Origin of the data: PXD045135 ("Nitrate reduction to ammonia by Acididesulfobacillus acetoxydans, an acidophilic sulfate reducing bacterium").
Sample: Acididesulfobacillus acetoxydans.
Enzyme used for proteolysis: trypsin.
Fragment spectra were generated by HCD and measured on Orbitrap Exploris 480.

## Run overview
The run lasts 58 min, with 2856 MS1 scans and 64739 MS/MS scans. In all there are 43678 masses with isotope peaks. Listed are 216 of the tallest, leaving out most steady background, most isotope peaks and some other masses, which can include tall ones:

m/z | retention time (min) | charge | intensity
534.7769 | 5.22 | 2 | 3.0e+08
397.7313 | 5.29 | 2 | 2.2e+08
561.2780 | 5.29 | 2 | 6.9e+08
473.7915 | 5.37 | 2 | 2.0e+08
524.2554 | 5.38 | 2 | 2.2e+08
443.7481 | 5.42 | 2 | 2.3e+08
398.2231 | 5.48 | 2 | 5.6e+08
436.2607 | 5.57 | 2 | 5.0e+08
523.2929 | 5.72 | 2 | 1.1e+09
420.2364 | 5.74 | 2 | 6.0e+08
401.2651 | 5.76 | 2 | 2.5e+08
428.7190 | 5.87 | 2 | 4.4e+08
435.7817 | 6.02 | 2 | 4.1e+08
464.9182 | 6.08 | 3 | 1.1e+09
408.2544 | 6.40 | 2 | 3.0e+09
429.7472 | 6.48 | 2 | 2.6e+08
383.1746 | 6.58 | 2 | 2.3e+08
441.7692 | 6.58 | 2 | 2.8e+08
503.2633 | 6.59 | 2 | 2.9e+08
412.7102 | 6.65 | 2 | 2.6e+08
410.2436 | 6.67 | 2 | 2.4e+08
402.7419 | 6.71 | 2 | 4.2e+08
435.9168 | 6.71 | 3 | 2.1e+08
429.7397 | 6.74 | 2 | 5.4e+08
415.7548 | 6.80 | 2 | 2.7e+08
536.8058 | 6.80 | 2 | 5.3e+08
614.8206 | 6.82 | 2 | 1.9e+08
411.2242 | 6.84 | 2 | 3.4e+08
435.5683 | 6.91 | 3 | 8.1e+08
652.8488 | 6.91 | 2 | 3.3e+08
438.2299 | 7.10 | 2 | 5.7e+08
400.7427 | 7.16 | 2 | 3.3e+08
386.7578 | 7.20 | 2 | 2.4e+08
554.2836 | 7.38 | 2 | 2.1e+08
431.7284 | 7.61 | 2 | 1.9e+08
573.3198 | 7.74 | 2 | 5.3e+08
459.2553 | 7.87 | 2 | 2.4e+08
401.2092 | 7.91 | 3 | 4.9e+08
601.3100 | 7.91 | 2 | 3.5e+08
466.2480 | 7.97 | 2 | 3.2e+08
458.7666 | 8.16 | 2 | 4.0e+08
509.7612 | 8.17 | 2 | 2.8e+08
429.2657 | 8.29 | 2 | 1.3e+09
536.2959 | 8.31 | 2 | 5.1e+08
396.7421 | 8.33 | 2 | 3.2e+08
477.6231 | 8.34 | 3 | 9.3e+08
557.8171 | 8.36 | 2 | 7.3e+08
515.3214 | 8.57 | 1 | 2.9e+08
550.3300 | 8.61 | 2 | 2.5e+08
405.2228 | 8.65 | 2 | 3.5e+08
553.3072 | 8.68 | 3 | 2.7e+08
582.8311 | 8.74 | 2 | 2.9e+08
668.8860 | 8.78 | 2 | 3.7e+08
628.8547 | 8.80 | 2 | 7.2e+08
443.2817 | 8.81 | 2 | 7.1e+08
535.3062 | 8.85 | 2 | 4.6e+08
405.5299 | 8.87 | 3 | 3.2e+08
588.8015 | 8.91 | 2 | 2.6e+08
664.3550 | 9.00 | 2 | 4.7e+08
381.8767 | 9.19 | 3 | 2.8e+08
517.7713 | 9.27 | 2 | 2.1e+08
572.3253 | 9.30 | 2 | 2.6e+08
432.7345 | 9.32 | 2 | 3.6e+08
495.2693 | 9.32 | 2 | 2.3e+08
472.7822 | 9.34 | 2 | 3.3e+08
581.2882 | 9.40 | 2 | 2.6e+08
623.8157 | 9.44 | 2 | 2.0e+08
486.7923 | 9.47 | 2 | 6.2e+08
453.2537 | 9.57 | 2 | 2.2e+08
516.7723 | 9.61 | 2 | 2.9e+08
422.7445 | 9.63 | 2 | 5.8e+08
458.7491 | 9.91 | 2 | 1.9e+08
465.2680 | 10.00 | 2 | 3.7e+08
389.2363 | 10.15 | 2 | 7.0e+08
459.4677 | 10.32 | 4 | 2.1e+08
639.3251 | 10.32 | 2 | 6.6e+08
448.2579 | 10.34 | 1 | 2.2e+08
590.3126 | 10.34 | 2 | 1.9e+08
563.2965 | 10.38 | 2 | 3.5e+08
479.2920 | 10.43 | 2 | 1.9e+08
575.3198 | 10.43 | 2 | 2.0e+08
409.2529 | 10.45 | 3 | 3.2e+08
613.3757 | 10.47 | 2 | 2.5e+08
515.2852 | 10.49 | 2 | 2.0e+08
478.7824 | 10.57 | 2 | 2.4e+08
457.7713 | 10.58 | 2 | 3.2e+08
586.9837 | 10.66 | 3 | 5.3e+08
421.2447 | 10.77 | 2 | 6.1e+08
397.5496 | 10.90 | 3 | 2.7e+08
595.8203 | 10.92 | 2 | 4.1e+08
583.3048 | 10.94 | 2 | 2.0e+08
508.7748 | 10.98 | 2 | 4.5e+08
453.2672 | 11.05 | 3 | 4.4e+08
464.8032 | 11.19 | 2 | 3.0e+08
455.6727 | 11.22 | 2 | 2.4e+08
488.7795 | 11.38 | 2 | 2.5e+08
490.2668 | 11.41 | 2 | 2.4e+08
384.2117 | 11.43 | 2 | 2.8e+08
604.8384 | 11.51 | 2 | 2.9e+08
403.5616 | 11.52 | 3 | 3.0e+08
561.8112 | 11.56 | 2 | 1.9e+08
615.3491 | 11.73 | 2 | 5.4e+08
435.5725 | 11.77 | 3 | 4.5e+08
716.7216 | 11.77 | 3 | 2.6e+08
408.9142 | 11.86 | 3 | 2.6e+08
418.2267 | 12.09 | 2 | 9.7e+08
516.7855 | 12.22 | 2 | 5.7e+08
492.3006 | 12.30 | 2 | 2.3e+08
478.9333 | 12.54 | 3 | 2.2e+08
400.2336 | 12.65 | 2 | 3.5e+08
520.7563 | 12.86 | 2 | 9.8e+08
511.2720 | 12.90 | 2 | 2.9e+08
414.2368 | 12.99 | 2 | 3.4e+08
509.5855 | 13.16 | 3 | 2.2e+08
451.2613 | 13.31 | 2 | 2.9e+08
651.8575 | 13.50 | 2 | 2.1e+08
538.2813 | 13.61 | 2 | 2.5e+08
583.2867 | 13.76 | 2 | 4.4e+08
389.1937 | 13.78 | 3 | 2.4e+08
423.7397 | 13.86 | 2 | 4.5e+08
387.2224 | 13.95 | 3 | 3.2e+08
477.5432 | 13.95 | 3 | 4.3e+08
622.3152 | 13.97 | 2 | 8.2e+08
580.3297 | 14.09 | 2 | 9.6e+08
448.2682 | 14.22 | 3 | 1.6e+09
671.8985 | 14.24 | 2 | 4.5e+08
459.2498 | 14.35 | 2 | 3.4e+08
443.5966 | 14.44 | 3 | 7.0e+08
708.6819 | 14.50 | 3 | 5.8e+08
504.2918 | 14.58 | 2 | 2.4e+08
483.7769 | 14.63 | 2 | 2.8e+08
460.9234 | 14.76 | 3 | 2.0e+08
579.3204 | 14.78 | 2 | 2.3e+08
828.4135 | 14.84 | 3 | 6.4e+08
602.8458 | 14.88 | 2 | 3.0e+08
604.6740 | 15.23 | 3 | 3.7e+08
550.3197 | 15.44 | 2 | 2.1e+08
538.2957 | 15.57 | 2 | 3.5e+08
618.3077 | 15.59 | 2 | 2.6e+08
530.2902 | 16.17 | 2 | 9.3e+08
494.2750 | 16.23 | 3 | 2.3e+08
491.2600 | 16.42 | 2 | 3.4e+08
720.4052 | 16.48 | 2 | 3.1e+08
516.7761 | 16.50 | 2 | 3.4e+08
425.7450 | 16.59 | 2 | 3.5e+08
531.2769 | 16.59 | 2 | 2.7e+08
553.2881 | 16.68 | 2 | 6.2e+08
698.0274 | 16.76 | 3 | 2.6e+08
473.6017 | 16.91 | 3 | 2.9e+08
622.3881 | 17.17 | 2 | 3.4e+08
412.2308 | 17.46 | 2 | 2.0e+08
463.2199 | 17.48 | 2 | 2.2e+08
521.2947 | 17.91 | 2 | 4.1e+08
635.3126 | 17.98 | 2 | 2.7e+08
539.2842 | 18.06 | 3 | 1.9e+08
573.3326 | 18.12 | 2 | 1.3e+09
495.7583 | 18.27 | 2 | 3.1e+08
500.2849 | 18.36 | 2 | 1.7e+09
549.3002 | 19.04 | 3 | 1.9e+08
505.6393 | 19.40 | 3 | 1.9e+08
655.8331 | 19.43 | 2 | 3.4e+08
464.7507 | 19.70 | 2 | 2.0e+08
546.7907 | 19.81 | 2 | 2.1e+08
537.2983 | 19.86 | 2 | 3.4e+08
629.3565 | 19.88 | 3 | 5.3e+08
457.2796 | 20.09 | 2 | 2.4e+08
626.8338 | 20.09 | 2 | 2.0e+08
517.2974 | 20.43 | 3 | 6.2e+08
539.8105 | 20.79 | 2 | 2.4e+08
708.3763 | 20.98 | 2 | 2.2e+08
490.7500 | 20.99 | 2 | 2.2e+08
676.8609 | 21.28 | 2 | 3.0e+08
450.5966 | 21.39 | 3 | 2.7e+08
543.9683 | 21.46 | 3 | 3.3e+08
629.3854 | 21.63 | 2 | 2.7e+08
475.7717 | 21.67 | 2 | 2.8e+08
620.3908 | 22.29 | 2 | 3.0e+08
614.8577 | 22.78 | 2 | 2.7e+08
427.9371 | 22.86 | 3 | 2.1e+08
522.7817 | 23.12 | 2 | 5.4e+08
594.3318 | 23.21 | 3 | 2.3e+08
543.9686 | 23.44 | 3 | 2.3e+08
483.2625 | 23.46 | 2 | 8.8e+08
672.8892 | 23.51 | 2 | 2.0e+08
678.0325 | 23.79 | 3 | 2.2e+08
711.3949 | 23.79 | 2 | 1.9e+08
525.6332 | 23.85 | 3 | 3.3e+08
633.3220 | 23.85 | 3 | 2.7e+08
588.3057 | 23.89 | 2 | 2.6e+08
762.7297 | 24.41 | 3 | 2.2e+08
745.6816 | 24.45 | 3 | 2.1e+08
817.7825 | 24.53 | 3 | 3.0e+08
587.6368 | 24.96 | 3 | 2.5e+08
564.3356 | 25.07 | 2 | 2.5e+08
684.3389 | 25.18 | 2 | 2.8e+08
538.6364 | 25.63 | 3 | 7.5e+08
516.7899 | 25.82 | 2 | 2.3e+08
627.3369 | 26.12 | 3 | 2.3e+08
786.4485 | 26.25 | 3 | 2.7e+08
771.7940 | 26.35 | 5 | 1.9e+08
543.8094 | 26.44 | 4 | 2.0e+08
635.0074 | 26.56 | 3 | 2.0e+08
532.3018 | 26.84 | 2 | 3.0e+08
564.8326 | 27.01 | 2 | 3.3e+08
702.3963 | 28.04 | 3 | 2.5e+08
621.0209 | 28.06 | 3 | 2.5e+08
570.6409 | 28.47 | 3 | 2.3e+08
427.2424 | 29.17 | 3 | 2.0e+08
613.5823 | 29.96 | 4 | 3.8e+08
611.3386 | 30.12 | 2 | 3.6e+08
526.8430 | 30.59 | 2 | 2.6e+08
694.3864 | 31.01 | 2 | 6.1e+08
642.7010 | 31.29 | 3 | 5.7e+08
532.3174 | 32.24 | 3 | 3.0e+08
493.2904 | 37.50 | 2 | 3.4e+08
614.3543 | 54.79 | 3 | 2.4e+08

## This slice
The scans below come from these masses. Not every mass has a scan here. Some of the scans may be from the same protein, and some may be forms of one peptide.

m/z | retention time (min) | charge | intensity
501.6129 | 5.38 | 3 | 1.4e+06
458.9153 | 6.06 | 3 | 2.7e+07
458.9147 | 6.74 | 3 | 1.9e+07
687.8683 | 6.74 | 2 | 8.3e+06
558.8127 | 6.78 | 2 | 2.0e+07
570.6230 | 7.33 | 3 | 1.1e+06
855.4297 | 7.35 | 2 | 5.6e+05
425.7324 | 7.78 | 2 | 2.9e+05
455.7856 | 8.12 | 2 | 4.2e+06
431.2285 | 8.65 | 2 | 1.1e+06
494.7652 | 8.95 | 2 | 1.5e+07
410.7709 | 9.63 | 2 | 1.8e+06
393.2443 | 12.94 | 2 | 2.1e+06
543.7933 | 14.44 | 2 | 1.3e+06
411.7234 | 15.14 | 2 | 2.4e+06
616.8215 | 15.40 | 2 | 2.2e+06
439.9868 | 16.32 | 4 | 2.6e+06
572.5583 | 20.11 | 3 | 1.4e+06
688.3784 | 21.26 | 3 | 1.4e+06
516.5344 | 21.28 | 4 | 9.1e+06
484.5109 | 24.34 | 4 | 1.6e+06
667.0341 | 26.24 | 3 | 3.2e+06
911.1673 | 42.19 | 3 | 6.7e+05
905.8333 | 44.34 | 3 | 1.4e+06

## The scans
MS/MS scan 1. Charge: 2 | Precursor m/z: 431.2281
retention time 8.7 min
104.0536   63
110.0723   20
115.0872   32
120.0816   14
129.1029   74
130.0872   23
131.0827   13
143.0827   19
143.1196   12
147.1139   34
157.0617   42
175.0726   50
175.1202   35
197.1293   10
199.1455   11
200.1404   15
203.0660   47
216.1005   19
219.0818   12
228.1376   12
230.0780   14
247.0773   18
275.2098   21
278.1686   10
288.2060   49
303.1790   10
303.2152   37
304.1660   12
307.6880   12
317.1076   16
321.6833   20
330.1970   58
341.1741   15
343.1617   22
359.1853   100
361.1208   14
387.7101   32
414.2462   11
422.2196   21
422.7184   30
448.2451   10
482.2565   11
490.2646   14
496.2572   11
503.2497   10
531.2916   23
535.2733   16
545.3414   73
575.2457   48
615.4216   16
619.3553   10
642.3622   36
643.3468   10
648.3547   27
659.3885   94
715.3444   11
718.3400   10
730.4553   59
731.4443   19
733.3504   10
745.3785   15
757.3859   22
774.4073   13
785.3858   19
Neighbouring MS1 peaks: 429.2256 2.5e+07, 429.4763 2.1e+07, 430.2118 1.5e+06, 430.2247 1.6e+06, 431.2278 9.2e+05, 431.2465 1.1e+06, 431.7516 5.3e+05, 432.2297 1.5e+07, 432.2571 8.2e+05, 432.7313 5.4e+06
Peaks accounted for:
129.1029,y1-H2O
130.0872,y1-NH3
147.1139,y1
175.0726,a2
203.0660,b2
303.2152,y2
317.1076,b3
321.6833,y5-NH3^2
330.1970,y5^2
343.1617,int DNL
387.7101,y6^2
414.2462,y3-H2O
422.2196,prec-H2O^2
422.7184,prec-NH3^2
545.3414,y4
642.3622,y5-NH3
659.3885,y5
715.3444,b6
757.3859,y6-NH3
774.4073,y6
Sequence: SDNLERK (95%)

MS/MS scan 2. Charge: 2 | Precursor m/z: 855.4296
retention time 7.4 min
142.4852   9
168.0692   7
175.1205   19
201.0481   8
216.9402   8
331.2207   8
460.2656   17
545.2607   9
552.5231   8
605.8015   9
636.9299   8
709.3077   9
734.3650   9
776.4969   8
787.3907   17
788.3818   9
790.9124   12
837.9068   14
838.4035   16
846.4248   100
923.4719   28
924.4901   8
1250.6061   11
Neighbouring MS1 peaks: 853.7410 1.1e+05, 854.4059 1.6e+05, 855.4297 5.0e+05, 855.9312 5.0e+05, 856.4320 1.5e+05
Peaks accounted for:
175.1205,y1
331.2207,y2
460.2656,y3
605.8015,y10^2
734.3650,y12^2
787.3907,b7
790.9124,y13^2
846.4248,prec-H2O^2
923.4719,y7
1250.6061,b11
Sequence: ELKETADKYGDERR (99%)

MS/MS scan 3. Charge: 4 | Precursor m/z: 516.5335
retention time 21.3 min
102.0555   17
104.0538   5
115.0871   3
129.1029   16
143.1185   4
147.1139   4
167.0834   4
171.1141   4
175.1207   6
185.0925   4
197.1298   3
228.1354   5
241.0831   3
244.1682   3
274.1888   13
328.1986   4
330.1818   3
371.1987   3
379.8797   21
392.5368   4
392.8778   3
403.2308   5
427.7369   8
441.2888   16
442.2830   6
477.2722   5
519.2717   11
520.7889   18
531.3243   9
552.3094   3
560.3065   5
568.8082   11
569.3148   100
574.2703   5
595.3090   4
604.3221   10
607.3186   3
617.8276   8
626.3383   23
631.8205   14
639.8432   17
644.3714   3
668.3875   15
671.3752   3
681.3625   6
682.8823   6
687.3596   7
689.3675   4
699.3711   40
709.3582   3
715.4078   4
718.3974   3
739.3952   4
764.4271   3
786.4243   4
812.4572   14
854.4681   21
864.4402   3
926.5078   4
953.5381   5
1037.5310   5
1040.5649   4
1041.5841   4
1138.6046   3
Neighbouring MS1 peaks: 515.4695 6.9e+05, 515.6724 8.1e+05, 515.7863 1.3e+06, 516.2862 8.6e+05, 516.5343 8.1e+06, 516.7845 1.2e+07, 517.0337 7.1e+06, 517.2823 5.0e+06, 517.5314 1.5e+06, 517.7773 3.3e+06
Peaks accounted for:
102.0555,imm. E
143.1185,int GL-CO
167.0834,int PS-H2O
171.1141,int GL
175.1207,y1
185.0925,int PS
228.1354,int LN
274.1888,y2
328.1986,b4
379.8797,y9^3
403.2308,y3
427.7369,y6^2
441.2888,b5
477.2722,y7^2
520.7889,y8^2
531.3243,y4
560.3065,y9-H2O^2
569.3148,y9^2
617.8276,y10-NH3^2
626.3383,y10^2
668.3875,y5
671.3752,a7
681.3625,b7-H2O
682.8823,y11^2
689.3675,b13-H2O^2
699.3711,b7
812.4572,b8
854.4681,y6
926.5078,b9
953.5381,y7
1040.5649,y8
Sequence: KAAGLEELNPSVWHKEVR (99%)
Further peaks fit a co-eluting peptide: MNKAELVAAVAEKTDMSKK, 4+, precursor 516.78. Ions: y1 147.1139, b5 574.2703, y6 709.3582, b7 786.4243, y9 1037.5310

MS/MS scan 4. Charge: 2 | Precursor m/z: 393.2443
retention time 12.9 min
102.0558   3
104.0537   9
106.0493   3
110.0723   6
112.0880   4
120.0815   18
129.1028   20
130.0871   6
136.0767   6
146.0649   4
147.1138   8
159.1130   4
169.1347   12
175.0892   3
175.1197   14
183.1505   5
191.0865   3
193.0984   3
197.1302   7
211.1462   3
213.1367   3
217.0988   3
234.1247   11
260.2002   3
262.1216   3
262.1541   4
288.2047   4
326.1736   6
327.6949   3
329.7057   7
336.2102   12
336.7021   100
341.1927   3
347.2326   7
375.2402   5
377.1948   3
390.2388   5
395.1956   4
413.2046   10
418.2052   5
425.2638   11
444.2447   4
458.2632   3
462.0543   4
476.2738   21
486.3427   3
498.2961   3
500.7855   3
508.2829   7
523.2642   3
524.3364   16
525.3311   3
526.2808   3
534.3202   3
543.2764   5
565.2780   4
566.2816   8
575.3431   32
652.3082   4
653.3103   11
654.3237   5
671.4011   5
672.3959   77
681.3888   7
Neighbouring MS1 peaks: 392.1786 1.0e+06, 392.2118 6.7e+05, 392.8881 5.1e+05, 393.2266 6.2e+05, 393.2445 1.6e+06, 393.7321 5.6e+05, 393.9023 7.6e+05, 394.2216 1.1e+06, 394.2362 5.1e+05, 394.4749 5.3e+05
Peaks accounted for:
102.0558,imm. E
129.1028,y1-H2O
130.0871,y1-NH3
147.1138,y1
169.1347,int PV-CO
183.1505,a2
197.1302,int PV
211.1462,b2
260.2002,y2
326.1736,int PVE
327.6949,y6-H2O^2
336.7021,y6^2
347.2326,y3
413.2046,int PVES
458.2632,y4-H2O
476.2738,y4
508.2829,b5-H2O
575.3431,y5
672.3959,y6
Sequence: IPVESLK (99%)

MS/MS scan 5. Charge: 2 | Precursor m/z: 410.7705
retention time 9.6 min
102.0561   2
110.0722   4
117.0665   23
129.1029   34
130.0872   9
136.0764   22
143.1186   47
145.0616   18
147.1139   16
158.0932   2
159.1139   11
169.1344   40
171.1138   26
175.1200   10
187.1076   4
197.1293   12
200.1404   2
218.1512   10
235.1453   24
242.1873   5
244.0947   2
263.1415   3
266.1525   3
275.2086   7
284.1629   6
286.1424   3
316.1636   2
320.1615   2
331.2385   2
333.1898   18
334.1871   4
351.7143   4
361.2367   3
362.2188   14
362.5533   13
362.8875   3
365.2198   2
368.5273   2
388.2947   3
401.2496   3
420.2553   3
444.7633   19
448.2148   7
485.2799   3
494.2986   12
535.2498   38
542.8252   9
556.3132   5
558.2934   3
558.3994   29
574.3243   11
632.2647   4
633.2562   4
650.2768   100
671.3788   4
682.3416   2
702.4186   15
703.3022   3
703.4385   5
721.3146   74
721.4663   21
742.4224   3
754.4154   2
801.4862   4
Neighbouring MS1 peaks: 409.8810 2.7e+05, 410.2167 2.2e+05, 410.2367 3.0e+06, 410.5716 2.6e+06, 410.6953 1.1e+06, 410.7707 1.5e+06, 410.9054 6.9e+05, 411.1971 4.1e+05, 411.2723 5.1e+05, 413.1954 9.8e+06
Peaks accounted for:
129.1029,y1-H2O
130.0872,y1-NH3
136.0764,imm. Y
147.1139,y1
235.1453,a2
263.1415,b2
275.2086,y2
320.1615,b3
361.2367,y6^2
388.2947,y3
558.3994,y5
721.4663,y6
Sequence: VYGIIKK (95%)
Further peaks fit a co-eluting peptide: GSPVSVKENIAK, 3+, precursor 410.24. Ions: b2 145.0616, y2 218.1512, y3 331.2385, y5 574.3243, y6 702.4186, y7 801.4862

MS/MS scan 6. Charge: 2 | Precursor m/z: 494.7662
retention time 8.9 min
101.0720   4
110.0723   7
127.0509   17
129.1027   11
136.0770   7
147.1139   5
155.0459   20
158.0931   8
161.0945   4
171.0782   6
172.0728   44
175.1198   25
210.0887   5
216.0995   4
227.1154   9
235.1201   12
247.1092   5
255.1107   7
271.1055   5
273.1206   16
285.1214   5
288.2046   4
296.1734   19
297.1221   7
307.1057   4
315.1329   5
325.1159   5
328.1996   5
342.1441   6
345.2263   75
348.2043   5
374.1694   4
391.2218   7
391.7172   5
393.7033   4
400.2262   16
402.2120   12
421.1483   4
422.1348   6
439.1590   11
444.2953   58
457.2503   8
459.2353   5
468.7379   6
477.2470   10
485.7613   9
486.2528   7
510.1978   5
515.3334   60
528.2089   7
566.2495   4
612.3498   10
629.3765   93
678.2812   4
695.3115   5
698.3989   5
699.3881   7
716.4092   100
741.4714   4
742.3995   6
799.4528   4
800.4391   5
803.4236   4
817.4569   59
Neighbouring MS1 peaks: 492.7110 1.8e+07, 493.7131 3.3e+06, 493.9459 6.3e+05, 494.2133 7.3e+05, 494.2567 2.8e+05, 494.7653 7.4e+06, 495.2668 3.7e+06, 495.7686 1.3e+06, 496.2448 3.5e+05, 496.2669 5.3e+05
Peaks accounted for:
155.0459,b2-NH3
158.0931,y1-NH3
172.0728,b2
175.1198,y1
216.0995,int NT
255.1107,b3-H2O
273.1206,b3
288.2046,y2
328.1996,y3-NH3
342.1441,b4-H2O
345.2263,y3
374.1694,int TSNA
400.2262,y8-H2O^2
444.2953,y4
457.2503,y9-H2O^2
485.7613,prec-H2O^2
486.2528,prec-NH3^2
515.3334,y5
528.2089,b6-NH3
612.3498,y6-NH3
629.3765,y6
698.3989,y7-H2O
699.3881,y7-NH3
716.4092,y7
799.4528,y8-H2O
817.4569,y8
Sequence: GNTSNAVGLR (99%)

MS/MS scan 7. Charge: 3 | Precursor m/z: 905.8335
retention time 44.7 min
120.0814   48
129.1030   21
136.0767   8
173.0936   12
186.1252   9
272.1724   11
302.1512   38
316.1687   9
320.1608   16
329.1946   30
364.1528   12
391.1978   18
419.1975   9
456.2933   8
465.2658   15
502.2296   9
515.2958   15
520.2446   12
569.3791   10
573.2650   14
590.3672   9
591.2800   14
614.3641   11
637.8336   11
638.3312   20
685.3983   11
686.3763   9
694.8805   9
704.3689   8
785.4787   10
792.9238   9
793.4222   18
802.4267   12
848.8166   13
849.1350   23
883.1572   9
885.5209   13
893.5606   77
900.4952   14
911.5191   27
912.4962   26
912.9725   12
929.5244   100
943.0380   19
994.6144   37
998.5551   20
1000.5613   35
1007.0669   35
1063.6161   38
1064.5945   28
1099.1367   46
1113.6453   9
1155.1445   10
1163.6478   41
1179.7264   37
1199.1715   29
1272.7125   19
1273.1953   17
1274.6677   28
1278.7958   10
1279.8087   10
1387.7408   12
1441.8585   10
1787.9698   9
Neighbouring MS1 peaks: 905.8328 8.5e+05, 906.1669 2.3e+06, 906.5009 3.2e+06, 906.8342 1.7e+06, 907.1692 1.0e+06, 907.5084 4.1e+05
Peaks accounted for:
120.0814,imm. F
316.1687,int APF
329.1946,y3
364.1528,int TFD
465.2658,y9^2
515.2958,y5
614.3641,y6
637.8336,b11^2
685.3983,y7
792.9238,b14-H2O^2
911.5191,b8
912.4962,y9-NH3
929.5244,y9
1000.5613,y10
1113.6453,y11
1274.6677,b11
1387.7408,b12
Sequence: TMLRPQAITFDIQSLAPFAVSVPGR (90%)
Further peaks fit a co-eluting peptide: ATFAEALQDAEKYVGKTPNILALPR, 3+, precursor 906.17. Ions: b2 173.0936, y2 272.1724, b3 320.1608, b4 391.1978, y4 456.2933, b5 520.2446, y5 569.3791, b6 591.2800, b7 704.3689, y8 893.5606, y9 994.6144, y11 1179.7264, y12 1278.7958, y13 1441.8585

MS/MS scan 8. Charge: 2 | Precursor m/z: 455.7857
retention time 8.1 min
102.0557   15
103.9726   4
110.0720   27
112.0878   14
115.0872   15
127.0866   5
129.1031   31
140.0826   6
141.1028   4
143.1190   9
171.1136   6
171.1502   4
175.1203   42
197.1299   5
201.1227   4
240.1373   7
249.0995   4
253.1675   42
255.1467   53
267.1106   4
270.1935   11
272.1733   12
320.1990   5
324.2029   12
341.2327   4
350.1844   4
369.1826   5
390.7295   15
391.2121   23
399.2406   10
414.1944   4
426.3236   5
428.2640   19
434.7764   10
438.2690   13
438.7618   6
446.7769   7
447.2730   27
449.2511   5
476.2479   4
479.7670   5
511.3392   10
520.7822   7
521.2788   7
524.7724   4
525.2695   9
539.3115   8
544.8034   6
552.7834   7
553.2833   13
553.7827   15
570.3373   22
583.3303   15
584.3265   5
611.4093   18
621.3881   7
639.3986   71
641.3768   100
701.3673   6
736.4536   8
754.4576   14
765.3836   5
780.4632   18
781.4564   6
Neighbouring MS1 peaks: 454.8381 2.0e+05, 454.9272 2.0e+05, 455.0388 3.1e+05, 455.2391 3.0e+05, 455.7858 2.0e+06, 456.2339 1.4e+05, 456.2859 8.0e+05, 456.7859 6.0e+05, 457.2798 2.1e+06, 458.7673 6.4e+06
Peaks accounted for:
112.0878,imm. R-NH3
143.1190,int LG-CO
171.1136,int LG
175.1203,y1
253.1675,b2-NH3
255.1467,y2-NH3
270.1935,b2
272.1733,y2
320.1990,b6^2
324.2029,b3-NH3
341.2327,b3
390.7295,y7-NH3^2
399.2406,y7^2
446.7769,prec-H2O^2
447.2730,prec-NH3^2
511.3392,b5
570.3373,y5
621.3881,b6-H2O
639.3986,b6
641.3768,y6
736.4536,b7
780.4632,y7-NH3
Sequence: LRALGQPR (99%)

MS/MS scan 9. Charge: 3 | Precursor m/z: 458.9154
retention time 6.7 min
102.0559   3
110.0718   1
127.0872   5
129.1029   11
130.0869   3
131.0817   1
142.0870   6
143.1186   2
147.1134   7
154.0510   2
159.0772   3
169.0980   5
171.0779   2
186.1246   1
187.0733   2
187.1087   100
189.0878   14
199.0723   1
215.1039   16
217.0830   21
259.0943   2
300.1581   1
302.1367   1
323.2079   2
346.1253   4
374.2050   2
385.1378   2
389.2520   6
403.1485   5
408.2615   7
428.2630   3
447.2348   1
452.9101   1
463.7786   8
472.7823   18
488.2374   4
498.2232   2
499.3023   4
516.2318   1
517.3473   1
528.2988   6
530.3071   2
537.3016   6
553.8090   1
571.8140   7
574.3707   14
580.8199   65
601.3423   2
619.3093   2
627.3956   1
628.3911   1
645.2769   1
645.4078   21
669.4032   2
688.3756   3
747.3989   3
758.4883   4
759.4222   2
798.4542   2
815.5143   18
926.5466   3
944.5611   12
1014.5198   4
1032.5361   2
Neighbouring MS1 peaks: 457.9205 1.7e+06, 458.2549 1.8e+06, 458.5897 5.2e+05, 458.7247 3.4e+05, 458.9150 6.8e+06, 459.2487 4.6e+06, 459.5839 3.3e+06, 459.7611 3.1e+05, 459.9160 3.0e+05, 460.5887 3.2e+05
Peaks accounted for:
102.0559,imm. E
129.1029,y1-H2O
130.0869,y1-NH3
147.1134,y1
159.0772,int EG-CO
186.1246,int GK
187.0733,int EG
187.1087,a2
189.0878,int SE-CO
199.0723,int SE-H2O
215.1039,b2
217.0830,int SE
259.0943,int EE
300.1581,int EGL
302.1367,b3
323.2079,y7^2
346.1253,int SEE
389.2520,y4
403.1485,int SEEG
408.2615,y9^2
452.9101,prec-H2O^3
463.7786,y10-H2O^2
472.7823,y10^2
517.3473,y5
528.2988,y11-H2O^2
537.3016,y11^2
571.8140,y12-H2O^2
574.3707,y6
580.8199,y12^2
645.4078,y7
758.4883,y8
815.5143,y9
926.5466,y10-H2O
944.5611,y10
Sequence: DVSEEGLAGKGGKK (99%)

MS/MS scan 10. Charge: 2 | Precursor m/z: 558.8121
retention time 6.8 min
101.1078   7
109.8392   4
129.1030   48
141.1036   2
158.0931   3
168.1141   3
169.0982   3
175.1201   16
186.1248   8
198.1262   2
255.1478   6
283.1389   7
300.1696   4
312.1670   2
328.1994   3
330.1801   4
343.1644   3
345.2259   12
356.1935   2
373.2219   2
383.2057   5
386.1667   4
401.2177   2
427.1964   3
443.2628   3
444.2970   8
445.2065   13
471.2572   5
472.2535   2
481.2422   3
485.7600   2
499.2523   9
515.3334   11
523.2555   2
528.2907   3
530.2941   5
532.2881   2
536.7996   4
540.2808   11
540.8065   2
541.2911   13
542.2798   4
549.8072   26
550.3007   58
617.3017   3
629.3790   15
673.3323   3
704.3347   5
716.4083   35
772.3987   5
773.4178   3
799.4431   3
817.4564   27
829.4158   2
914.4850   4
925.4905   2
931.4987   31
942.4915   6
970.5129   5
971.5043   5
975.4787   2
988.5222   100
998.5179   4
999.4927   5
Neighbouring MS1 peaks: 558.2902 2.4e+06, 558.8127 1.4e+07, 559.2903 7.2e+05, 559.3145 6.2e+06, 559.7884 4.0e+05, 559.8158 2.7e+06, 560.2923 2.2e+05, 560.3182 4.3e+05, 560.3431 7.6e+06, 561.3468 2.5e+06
Compared with scan 6, this peptide measures about 128.09 Da heavier. Shared peaks include that scan's y1, y3, y4, y5, y6, y7 and y8. Moved by the same mass: scan 6's b2 to 300.1696 (b3 here), b3 to 401.2177 (b4 here).
Peaks accounted for:
101.1078,a1
158.0931,y1-NH3
168.1141,b2-H2O
169.0982,b2-NH3
175.1201,y1
186.1248,b2
283.1389,b3-NH3
300.1696,b3
328.1994,y3-NH3
345.2259,y3
373.2219,a4
383.2057,b4-H2O
401.2177,b4
444.2970,y4
485.7600,y10-H2O^2
515.3334,y5
549.8072,prec-H2O^2
550.3007,prec-NH3^2
629.3790,y6
673.3323,b7
716.4083,y7
772.3987,b8
799.4431,y8-H2O
817.4564,y8
829.4158,b9
914.4850,y9-NH3
925.4905,b10-NH3
931.4987,y9
970.5129,y10-H2O
971.5043,y10-NH3
988.5222,y10
Sequence: KGNTSNAVGLR (99%)

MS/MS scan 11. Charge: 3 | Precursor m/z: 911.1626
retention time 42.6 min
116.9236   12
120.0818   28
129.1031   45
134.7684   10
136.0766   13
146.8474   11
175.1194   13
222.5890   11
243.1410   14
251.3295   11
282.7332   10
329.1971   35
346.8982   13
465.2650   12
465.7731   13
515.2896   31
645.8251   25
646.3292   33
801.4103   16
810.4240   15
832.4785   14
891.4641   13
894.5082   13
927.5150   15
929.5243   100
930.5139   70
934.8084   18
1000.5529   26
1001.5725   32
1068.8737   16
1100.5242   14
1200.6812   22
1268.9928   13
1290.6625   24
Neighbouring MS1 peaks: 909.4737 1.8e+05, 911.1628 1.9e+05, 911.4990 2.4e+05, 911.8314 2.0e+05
Compared with scan 7, the neutral mass is about 15.99 Da heavier. Shared peaks include scan 7's y3, y5, y9, y9^2 and y10. Moved by the same mass, divided by the ion's charge: scan 7's b8 to 927.5150, b11 to 1290.6625, b11^2 to 645.8251.
Peaks accounted for:
120.0818,imm. F
175.1194,y1
329.1971,y3
465.2650,y9^2
515.2896,y5
645.8251,b11^2
646.3292,b11^2 isotope
801.4103,b14-NH3^2
832.4785,y8
927.5150,b8
929.5243,y9
1000.5529,y10
1200.6812,y12
1290.6625,b11
Sequence: TM[Oxidation]LRPQAITFDIQSLAPFAVSVPGR (90%)

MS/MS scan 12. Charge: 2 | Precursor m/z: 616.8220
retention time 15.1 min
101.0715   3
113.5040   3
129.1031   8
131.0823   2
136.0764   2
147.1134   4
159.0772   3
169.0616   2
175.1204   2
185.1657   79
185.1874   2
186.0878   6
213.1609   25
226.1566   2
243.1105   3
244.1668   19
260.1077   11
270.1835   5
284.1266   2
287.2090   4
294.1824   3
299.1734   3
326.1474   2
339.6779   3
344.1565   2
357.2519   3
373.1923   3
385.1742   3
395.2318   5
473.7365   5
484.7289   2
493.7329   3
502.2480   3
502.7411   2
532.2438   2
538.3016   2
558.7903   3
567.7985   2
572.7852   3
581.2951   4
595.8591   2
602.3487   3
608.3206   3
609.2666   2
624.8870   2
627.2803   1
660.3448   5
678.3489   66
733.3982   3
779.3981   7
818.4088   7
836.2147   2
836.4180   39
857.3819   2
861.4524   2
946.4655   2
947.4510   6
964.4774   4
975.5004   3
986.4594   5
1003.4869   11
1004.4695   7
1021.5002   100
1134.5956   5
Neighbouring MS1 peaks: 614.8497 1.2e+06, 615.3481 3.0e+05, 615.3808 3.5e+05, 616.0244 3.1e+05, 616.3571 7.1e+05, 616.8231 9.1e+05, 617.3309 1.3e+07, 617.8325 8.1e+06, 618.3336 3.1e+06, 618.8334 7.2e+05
Peaks accounted for:
101.0715,imm. Q
129.1031,y1-H2O
131.0823,a2
147.1134,y1
159.0772,b2
226.1566,y2-H2O
244.1668,y2
357.2519,y3
602.3487,y6
733.3982,y7
861.4524,y8
975.5004,y9
Sequence: SAVNQMSGTLPK (90%)
Further peaks fit a co-eluting peptide: VIGQGTPGETFK, 2+, precursor 617.33. Ions: b2 213.1609, b3 270.1835, y2 294.1824, y3 395.2318, y5 581.2951, y6 678.3489, y7 779.3981, y8 836.4180, y9 964.4774, y10 1021.5002

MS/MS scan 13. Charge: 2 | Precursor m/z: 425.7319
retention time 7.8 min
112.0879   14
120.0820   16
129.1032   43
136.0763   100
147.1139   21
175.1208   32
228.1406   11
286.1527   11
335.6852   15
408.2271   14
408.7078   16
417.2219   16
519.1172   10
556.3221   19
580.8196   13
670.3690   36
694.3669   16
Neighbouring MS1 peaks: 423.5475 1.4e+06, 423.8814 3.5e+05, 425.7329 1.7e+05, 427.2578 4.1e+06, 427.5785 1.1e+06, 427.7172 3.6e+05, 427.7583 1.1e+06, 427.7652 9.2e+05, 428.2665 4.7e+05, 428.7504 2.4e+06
Peaks accounted for: none
Sequence: none found

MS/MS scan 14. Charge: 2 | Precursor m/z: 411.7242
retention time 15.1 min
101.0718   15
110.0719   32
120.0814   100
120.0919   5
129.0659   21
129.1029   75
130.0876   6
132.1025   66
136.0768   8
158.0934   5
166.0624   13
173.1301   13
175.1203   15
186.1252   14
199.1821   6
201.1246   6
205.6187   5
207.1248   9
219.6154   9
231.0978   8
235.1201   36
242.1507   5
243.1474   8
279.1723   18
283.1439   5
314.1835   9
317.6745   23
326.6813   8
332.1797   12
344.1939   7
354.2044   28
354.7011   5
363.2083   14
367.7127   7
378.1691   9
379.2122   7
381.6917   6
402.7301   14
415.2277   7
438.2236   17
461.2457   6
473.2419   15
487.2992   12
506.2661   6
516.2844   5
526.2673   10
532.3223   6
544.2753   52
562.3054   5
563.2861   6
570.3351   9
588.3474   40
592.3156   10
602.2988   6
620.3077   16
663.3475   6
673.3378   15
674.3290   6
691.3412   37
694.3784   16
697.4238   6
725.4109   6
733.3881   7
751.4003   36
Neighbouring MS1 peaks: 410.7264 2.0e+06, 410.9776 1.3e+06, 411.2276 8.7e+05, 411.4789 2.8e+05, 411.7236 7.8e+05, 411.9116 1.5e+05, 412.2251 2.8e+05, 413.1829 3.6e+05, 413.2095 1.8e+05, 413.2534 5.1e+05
Peaks accounted for:
101.0718,a2
120.0814,imm. F
129.0659,b2
132.1025,y1
158.0934,a3
186.1252,int GK
231.0978,int TE
243.1474,int GGK
279.1723,y2
314.1835,b4
344.1939,int GGKT
378.1691,int TEF
415.2277,b5
506.2661,int KTEF
526.2673,b6-H2O
544.2753,b6
663.3475,a7
673.3378,b7-H2O
691.3412,b7
694.3784,y6
733.3881,y7-H2O
751.4003,y7
Sequence: AGGKTEFI (99%)

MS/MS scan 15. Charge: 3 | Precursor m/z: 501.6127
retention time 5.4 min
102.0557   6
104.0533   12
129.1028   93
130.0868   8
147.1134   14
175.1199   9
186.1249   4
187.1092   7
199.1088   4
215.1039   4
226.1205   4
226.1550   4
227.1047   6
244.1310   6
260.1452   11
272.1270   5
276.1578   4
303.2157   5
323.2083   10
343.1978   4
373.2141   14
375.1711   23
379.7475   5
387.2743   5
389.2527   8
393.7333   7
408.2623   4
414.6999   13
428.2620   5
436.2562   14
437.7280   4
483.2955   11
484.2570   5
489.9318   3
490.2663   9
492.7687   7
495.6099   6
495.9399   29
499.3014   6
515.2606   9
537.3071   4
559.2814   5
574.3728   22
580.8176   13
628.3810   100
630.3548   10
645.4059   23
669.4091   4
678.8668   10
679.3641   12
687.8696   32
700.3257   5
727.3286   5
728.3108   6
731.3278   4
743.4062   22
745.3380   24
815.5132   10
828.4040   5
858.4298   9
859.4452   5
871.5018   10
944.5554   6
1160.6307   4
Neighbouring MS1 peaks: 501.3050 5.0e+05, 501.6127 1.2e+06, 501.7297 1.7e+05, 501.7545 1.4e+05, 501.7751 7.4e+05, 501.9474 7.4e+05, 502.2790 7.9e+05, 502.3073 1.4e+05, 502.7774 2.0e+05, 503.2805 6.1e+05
Against scan 9, this peptide measures about 128.09 Da heavier. Shared peaks include scan 9's y6, y7, y7^2, y9, y9^2, y10, y11^2 and y12^2. Moved by the same mass: scan 9's b2 to 343.1978 (b3 here).
Peaks accounted for:
102.0557,imm. E
129.1028,y1-H2O
130.0868,y1-NH3
147.1134,y1
186.1249,int GK
187.1092,int VS
215.1039,int DV
226.1205,b2-H2O
227.1047,b2-NH3
244.1310,b2
323.2083,y7^2
343.1978,b3
379.7475,y8^2
389.2527,y4
408.2623,y9^2
495.6099,prec-H2O^3
495.9399,prec-NH3^3
537.3071,y11^2
559.2814,b5
574.3728,y6
580.8176,y12^2
628.3810,y7-NH3
630.3548,y13^2
645.4059,y7
678.8668,b14^2
679.3641,y14-NH3^2
687.8696,y14^2
727.3286,b7-H2O
728.3108,b7-NH3
745.3380,b7
815.5132,y9
858.4298,b8
944.5554,y10
1160.6307,y12
Sequence: KDVSEEGLAGKGGKK (99%)

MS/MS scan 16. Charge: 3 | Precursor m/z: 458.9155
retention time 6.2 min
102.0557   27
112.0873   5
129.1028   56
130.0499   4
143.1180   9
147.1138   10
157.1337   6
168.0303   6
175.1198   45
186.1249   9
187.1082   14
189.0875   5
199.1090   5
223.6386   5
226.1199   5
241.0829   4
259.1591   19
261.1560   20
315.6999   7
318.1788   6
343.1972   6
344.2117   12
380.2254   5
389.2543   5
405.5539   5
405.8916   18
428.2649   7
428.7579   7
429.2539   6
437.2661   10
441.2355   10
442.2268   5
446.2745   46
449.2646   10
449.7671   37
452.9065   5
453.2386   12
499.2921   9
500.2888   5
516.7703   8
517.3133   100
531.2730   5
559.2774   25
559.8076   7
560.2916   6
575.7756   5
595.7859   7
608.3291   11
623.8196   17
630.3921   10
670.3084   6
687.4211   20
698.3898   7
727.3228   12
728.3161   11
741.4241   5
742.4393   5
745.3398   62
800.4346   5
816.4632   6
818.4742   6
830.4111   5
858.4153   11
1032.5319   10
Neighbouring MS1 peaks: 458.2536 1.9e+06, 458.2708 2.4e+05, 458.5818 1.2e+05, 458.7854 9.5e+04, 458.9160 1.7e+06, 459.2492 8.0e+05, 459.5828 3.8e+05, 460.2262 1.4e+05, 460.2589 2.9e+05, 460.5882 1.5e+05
Relative to scan 15, this peptide measures about 128.09 Da lighter. Shared peaks include scan 15's b3, b5, b7, b8 and y1. Shifted by that mass, divided by the ion's charge: that scan's y4 to 261.1560 (y3 here), y6 to 446.2745 (y5 here), y7 to 517.3133 (y6 here), y7^2 to 259.1591 (y6^2 here), y8^2 to 315.6999 (y7^2 here).
Peaks accounted for:
102.0557,imm. E
129.1028,y1-H2O
147.1138,y1
186.1249,y2-H2O
187.1082,y2-NH3
223.6386,y5^2
226.1199,b2-H2O
259.1591,y6^2
261.1560,y3
315.6999,y7^2
343.1972,b3
344.2117,y8^2
389.2543,y4
429.2539,y5-NH3
446.2745,y5
452.9065,prec-H2O^3
453.2386,prec-NH3^3
500.2888,y6-NH3
516.7703,y11^2
517.3133,y6
559.2774,b5
623.8196,y13^2
630.3921,y7
670.3084,b6-H2O
687.4211,y8
727.3228,b7-H2O
728.3161,b7-NH3
745.3398,b7
816.4632,y9
858.4153,b8
1032.5319,y11
Sequence: KDVSEEGLAGKGGK (99%)

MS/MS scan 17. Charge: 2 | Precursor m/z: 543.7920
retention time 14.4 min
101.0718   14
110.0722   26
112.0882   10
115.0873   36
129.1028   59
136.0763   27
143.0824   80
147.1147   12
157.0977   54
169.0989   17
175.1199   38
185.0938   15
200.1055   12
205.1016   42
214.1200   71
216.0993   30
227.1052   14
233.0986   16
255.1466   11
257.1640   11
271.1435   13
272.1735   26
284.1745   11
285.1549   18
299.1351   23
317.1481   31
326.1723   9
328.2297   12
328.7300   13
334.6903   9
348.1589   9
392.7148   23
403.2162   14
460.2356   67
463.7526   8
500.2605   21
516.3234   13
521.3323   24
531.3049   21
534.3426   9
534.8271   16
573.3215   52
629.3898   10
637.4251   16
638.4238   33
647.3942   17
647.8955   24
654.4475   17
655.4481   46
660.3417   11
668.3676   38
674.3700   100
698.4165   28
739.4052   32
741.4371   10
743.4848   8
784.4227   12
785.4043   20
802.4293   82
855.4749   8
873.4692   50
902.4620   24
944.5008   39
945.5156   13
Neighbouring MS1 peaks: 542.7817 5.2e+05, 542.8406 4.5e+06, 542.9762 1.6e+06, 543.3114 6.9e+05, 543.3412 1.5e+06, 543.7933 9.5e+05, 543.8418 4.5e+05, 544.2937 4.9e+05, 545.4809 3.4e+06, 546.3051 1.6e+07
Peaks accounted for:
101.0718,imm. Q
112.0882,imm. R-NH3
115.0873,a2
143.0824,b2
175.1199,y1
200.1055,int AQ
214.1200,b3
255.1466,y2-NH3
257.1640,a4
271.1435,int AAQ
272.1735,y2
285.1549,b4
392.7148,y7-H2O^2
403.2162,y3
460.2356,y4
463.7526,y9-H2O^2
573.3215,y5
674.3700,y6
784.4227,y7-H2O
785.4043,y7-NH3
802.4293,y7
873.4692,y8
944.5008,y9
Sequence: AAAAQTLGMPR (99%)
Further peaks fit a co-eluting peptide: SPYAHAWVR, 2+, precursor 543.78. Ions: b2 185.0938, b3 348.1589, y4 531.3049, y5 668.3676, y6 739.4052

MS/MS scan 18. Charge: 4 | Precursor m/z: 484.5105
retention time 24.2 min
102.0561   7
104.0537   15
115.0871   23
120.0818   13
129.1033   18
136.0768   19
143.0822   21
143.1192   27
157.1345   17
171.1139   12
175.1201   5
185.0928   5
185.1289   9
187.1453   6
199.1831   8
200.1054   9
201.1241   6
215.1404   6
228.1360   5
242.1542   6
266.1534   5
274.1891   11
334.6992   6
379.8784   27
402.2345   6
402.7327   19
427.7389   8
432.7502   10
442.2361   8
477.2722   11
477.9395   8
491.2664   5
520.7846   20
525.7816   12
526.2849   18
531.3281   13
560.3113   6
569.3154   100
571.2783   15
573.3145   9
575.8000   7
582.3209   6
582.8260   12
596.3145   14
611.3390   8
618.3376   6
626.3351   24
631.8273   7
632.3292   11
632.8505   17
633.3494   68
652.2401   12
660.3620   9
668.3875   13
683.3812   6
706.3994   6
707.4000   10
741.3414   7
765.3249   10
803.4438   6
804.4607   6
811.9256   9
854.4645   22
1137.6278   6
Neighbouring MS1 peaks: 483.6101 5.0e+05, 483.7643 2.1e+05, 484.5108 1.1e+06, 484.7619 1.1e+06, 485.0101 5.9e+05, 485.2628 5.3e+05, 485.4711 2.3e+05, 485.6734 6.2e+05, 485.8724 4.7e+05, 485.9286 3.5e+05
Against scan 3, this peptide measures about 128.09 Da lighter. Shared peaks include scan 3's y5, y6, y6^2, y7^2, y8^2, y9^2, y9^3 and y10^2. Moved by the same mass: scan 3's b4 to 200.1054 (b3 here), b7 to 571.2783 (b6 here).
Peaks accounted for:
102.0561,imm. E
115.0871,a2
143.0822,b2
143.1192,int GL-CO
171.1139,int GL
175.1201,y1
185.0928,int PS
200.1054,b3
228.1360,int LN
274.1891,y2
334.6992,y5^2
379.8784,y9^3
427.7389,y6^2
442.2361,b5
477.2722,y7^2
520.7846,y8^2
531.3281,y4
560.3113,y9-H2O^2
569.3154,y9^2
571.2783,b6
626.3351,y10^2
668.3875,y5
811.9256,y13^2
854.4645,y6
1137.6278,y9
Sequence: AAGLEELNPSVWHKEVR (99%)

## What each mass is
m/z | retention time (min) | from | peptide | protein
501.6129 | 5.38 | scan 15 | KDVSEEGLAGKGGKK | CRISPR associated protein Cas6 (A0A8S0W543)
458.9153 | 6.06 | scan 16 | KDVSEEGLAGKGGK | CRISPR associated protein Cas6 (A0A8S0W543)
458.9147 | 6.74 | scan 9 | DVSEEGLAGKGGKK | CRISPR associated protein Cas6 (A0A8S0W543)
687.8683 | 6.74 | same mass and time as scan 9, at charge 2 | DVSEEGLAGKGGKK | CRISPR associated protein Cas6 (A0A8S0W543)
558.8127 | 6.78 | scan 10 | KGNTSNAVGLR | CRISPR associated protein Cas6 (A0A8S0W543)
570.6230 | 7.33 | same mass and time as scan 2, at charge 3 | ELKETADKYGDERR | DNA topoisomerase (ATP-hydrolyzing) (A0A8S0X065)
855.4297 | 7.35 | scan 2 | ELKETADKYGDERR | DNA topoisomerase (ATP-hydrolyzing) (A0A8S0X065)
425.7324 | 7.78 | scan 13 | no label | -
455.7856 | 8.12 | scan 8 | LRALGQPR | CRISPR associated protein Cas6 (A0A8S0W543)
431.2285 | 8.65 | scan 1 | SDNLERK | CRISPR associated protein Cas6 (A0A8S0W543)
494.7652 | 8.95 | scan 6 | GNTSNAVGLR | CRISPR associated protein Cas6 (A0A8S0W543)
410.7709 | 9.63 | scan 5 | VYGIIKK | DNA topoisomerase (ATP-hydrolyzing) (A0A8S0X065)
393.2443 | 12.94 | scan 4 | IPVESLK | DNA topoisomerase (ATP-hydrolyzing) (A0A8S0X065)
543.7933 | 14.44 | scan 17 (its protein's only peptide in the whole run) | AAAAQTLGMPR | Acetoacetate metabolism regulatory protein AtoC (A0A8S0VVX2) (rests on one peptide)
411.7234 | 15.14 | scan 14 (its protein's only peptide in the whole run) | AGGKTEFI | rnhB (rests on one peptide)
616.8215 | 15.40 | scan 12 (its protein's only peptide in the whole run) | SAVNQMSGTLPK | Acriflavin resistance protein (A0A8S0XUN3) (rests on one peptide)
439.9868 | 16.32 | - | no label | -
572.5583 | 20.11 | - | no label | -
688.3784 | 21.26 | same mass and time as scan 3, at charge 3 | KAAGLEELNPSVWHKEVR | CRISPR associated protein Cas6 (A0A8S0W543)
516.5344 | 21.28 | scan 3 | KAAGLEELNPSVWHKEVR | CRISPR associated protein Cas6 (A0A8S0W543)
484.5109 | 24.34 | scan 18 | AAGLEELNPSVWHKEVR | CRISPR associated protein Cas6 (A0A8S0W543)
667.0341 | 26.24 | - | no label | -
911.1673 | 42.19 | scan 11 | TM[Oxidation]LRPQAITFDIQSLAPFAVSVPGR | YopX protein (A0A8S0XAZ1)
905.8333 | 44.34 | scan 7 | TMLRPQAITFDIQSLAPFAVSVPGR | YopX protein (A0A8S0XAZ1)

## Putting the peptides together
- Scans 1, 3, 6, 8, 9, 10, 15, 16 and 18: 9 peptides of CRISPR associated protein Cas6 (DEACI_0128, A0A8S0W543). These scans cover residues 179-202 and 267-299 of its 351 residues.
- Scans 2, 4 and 5: 3 peptides of DNA topoisomerase (ATP-hydrolyzing) (DEACI_2840, A0A8S0X065). These scans cover residues 463-483 and 800-806 of its 831 residues.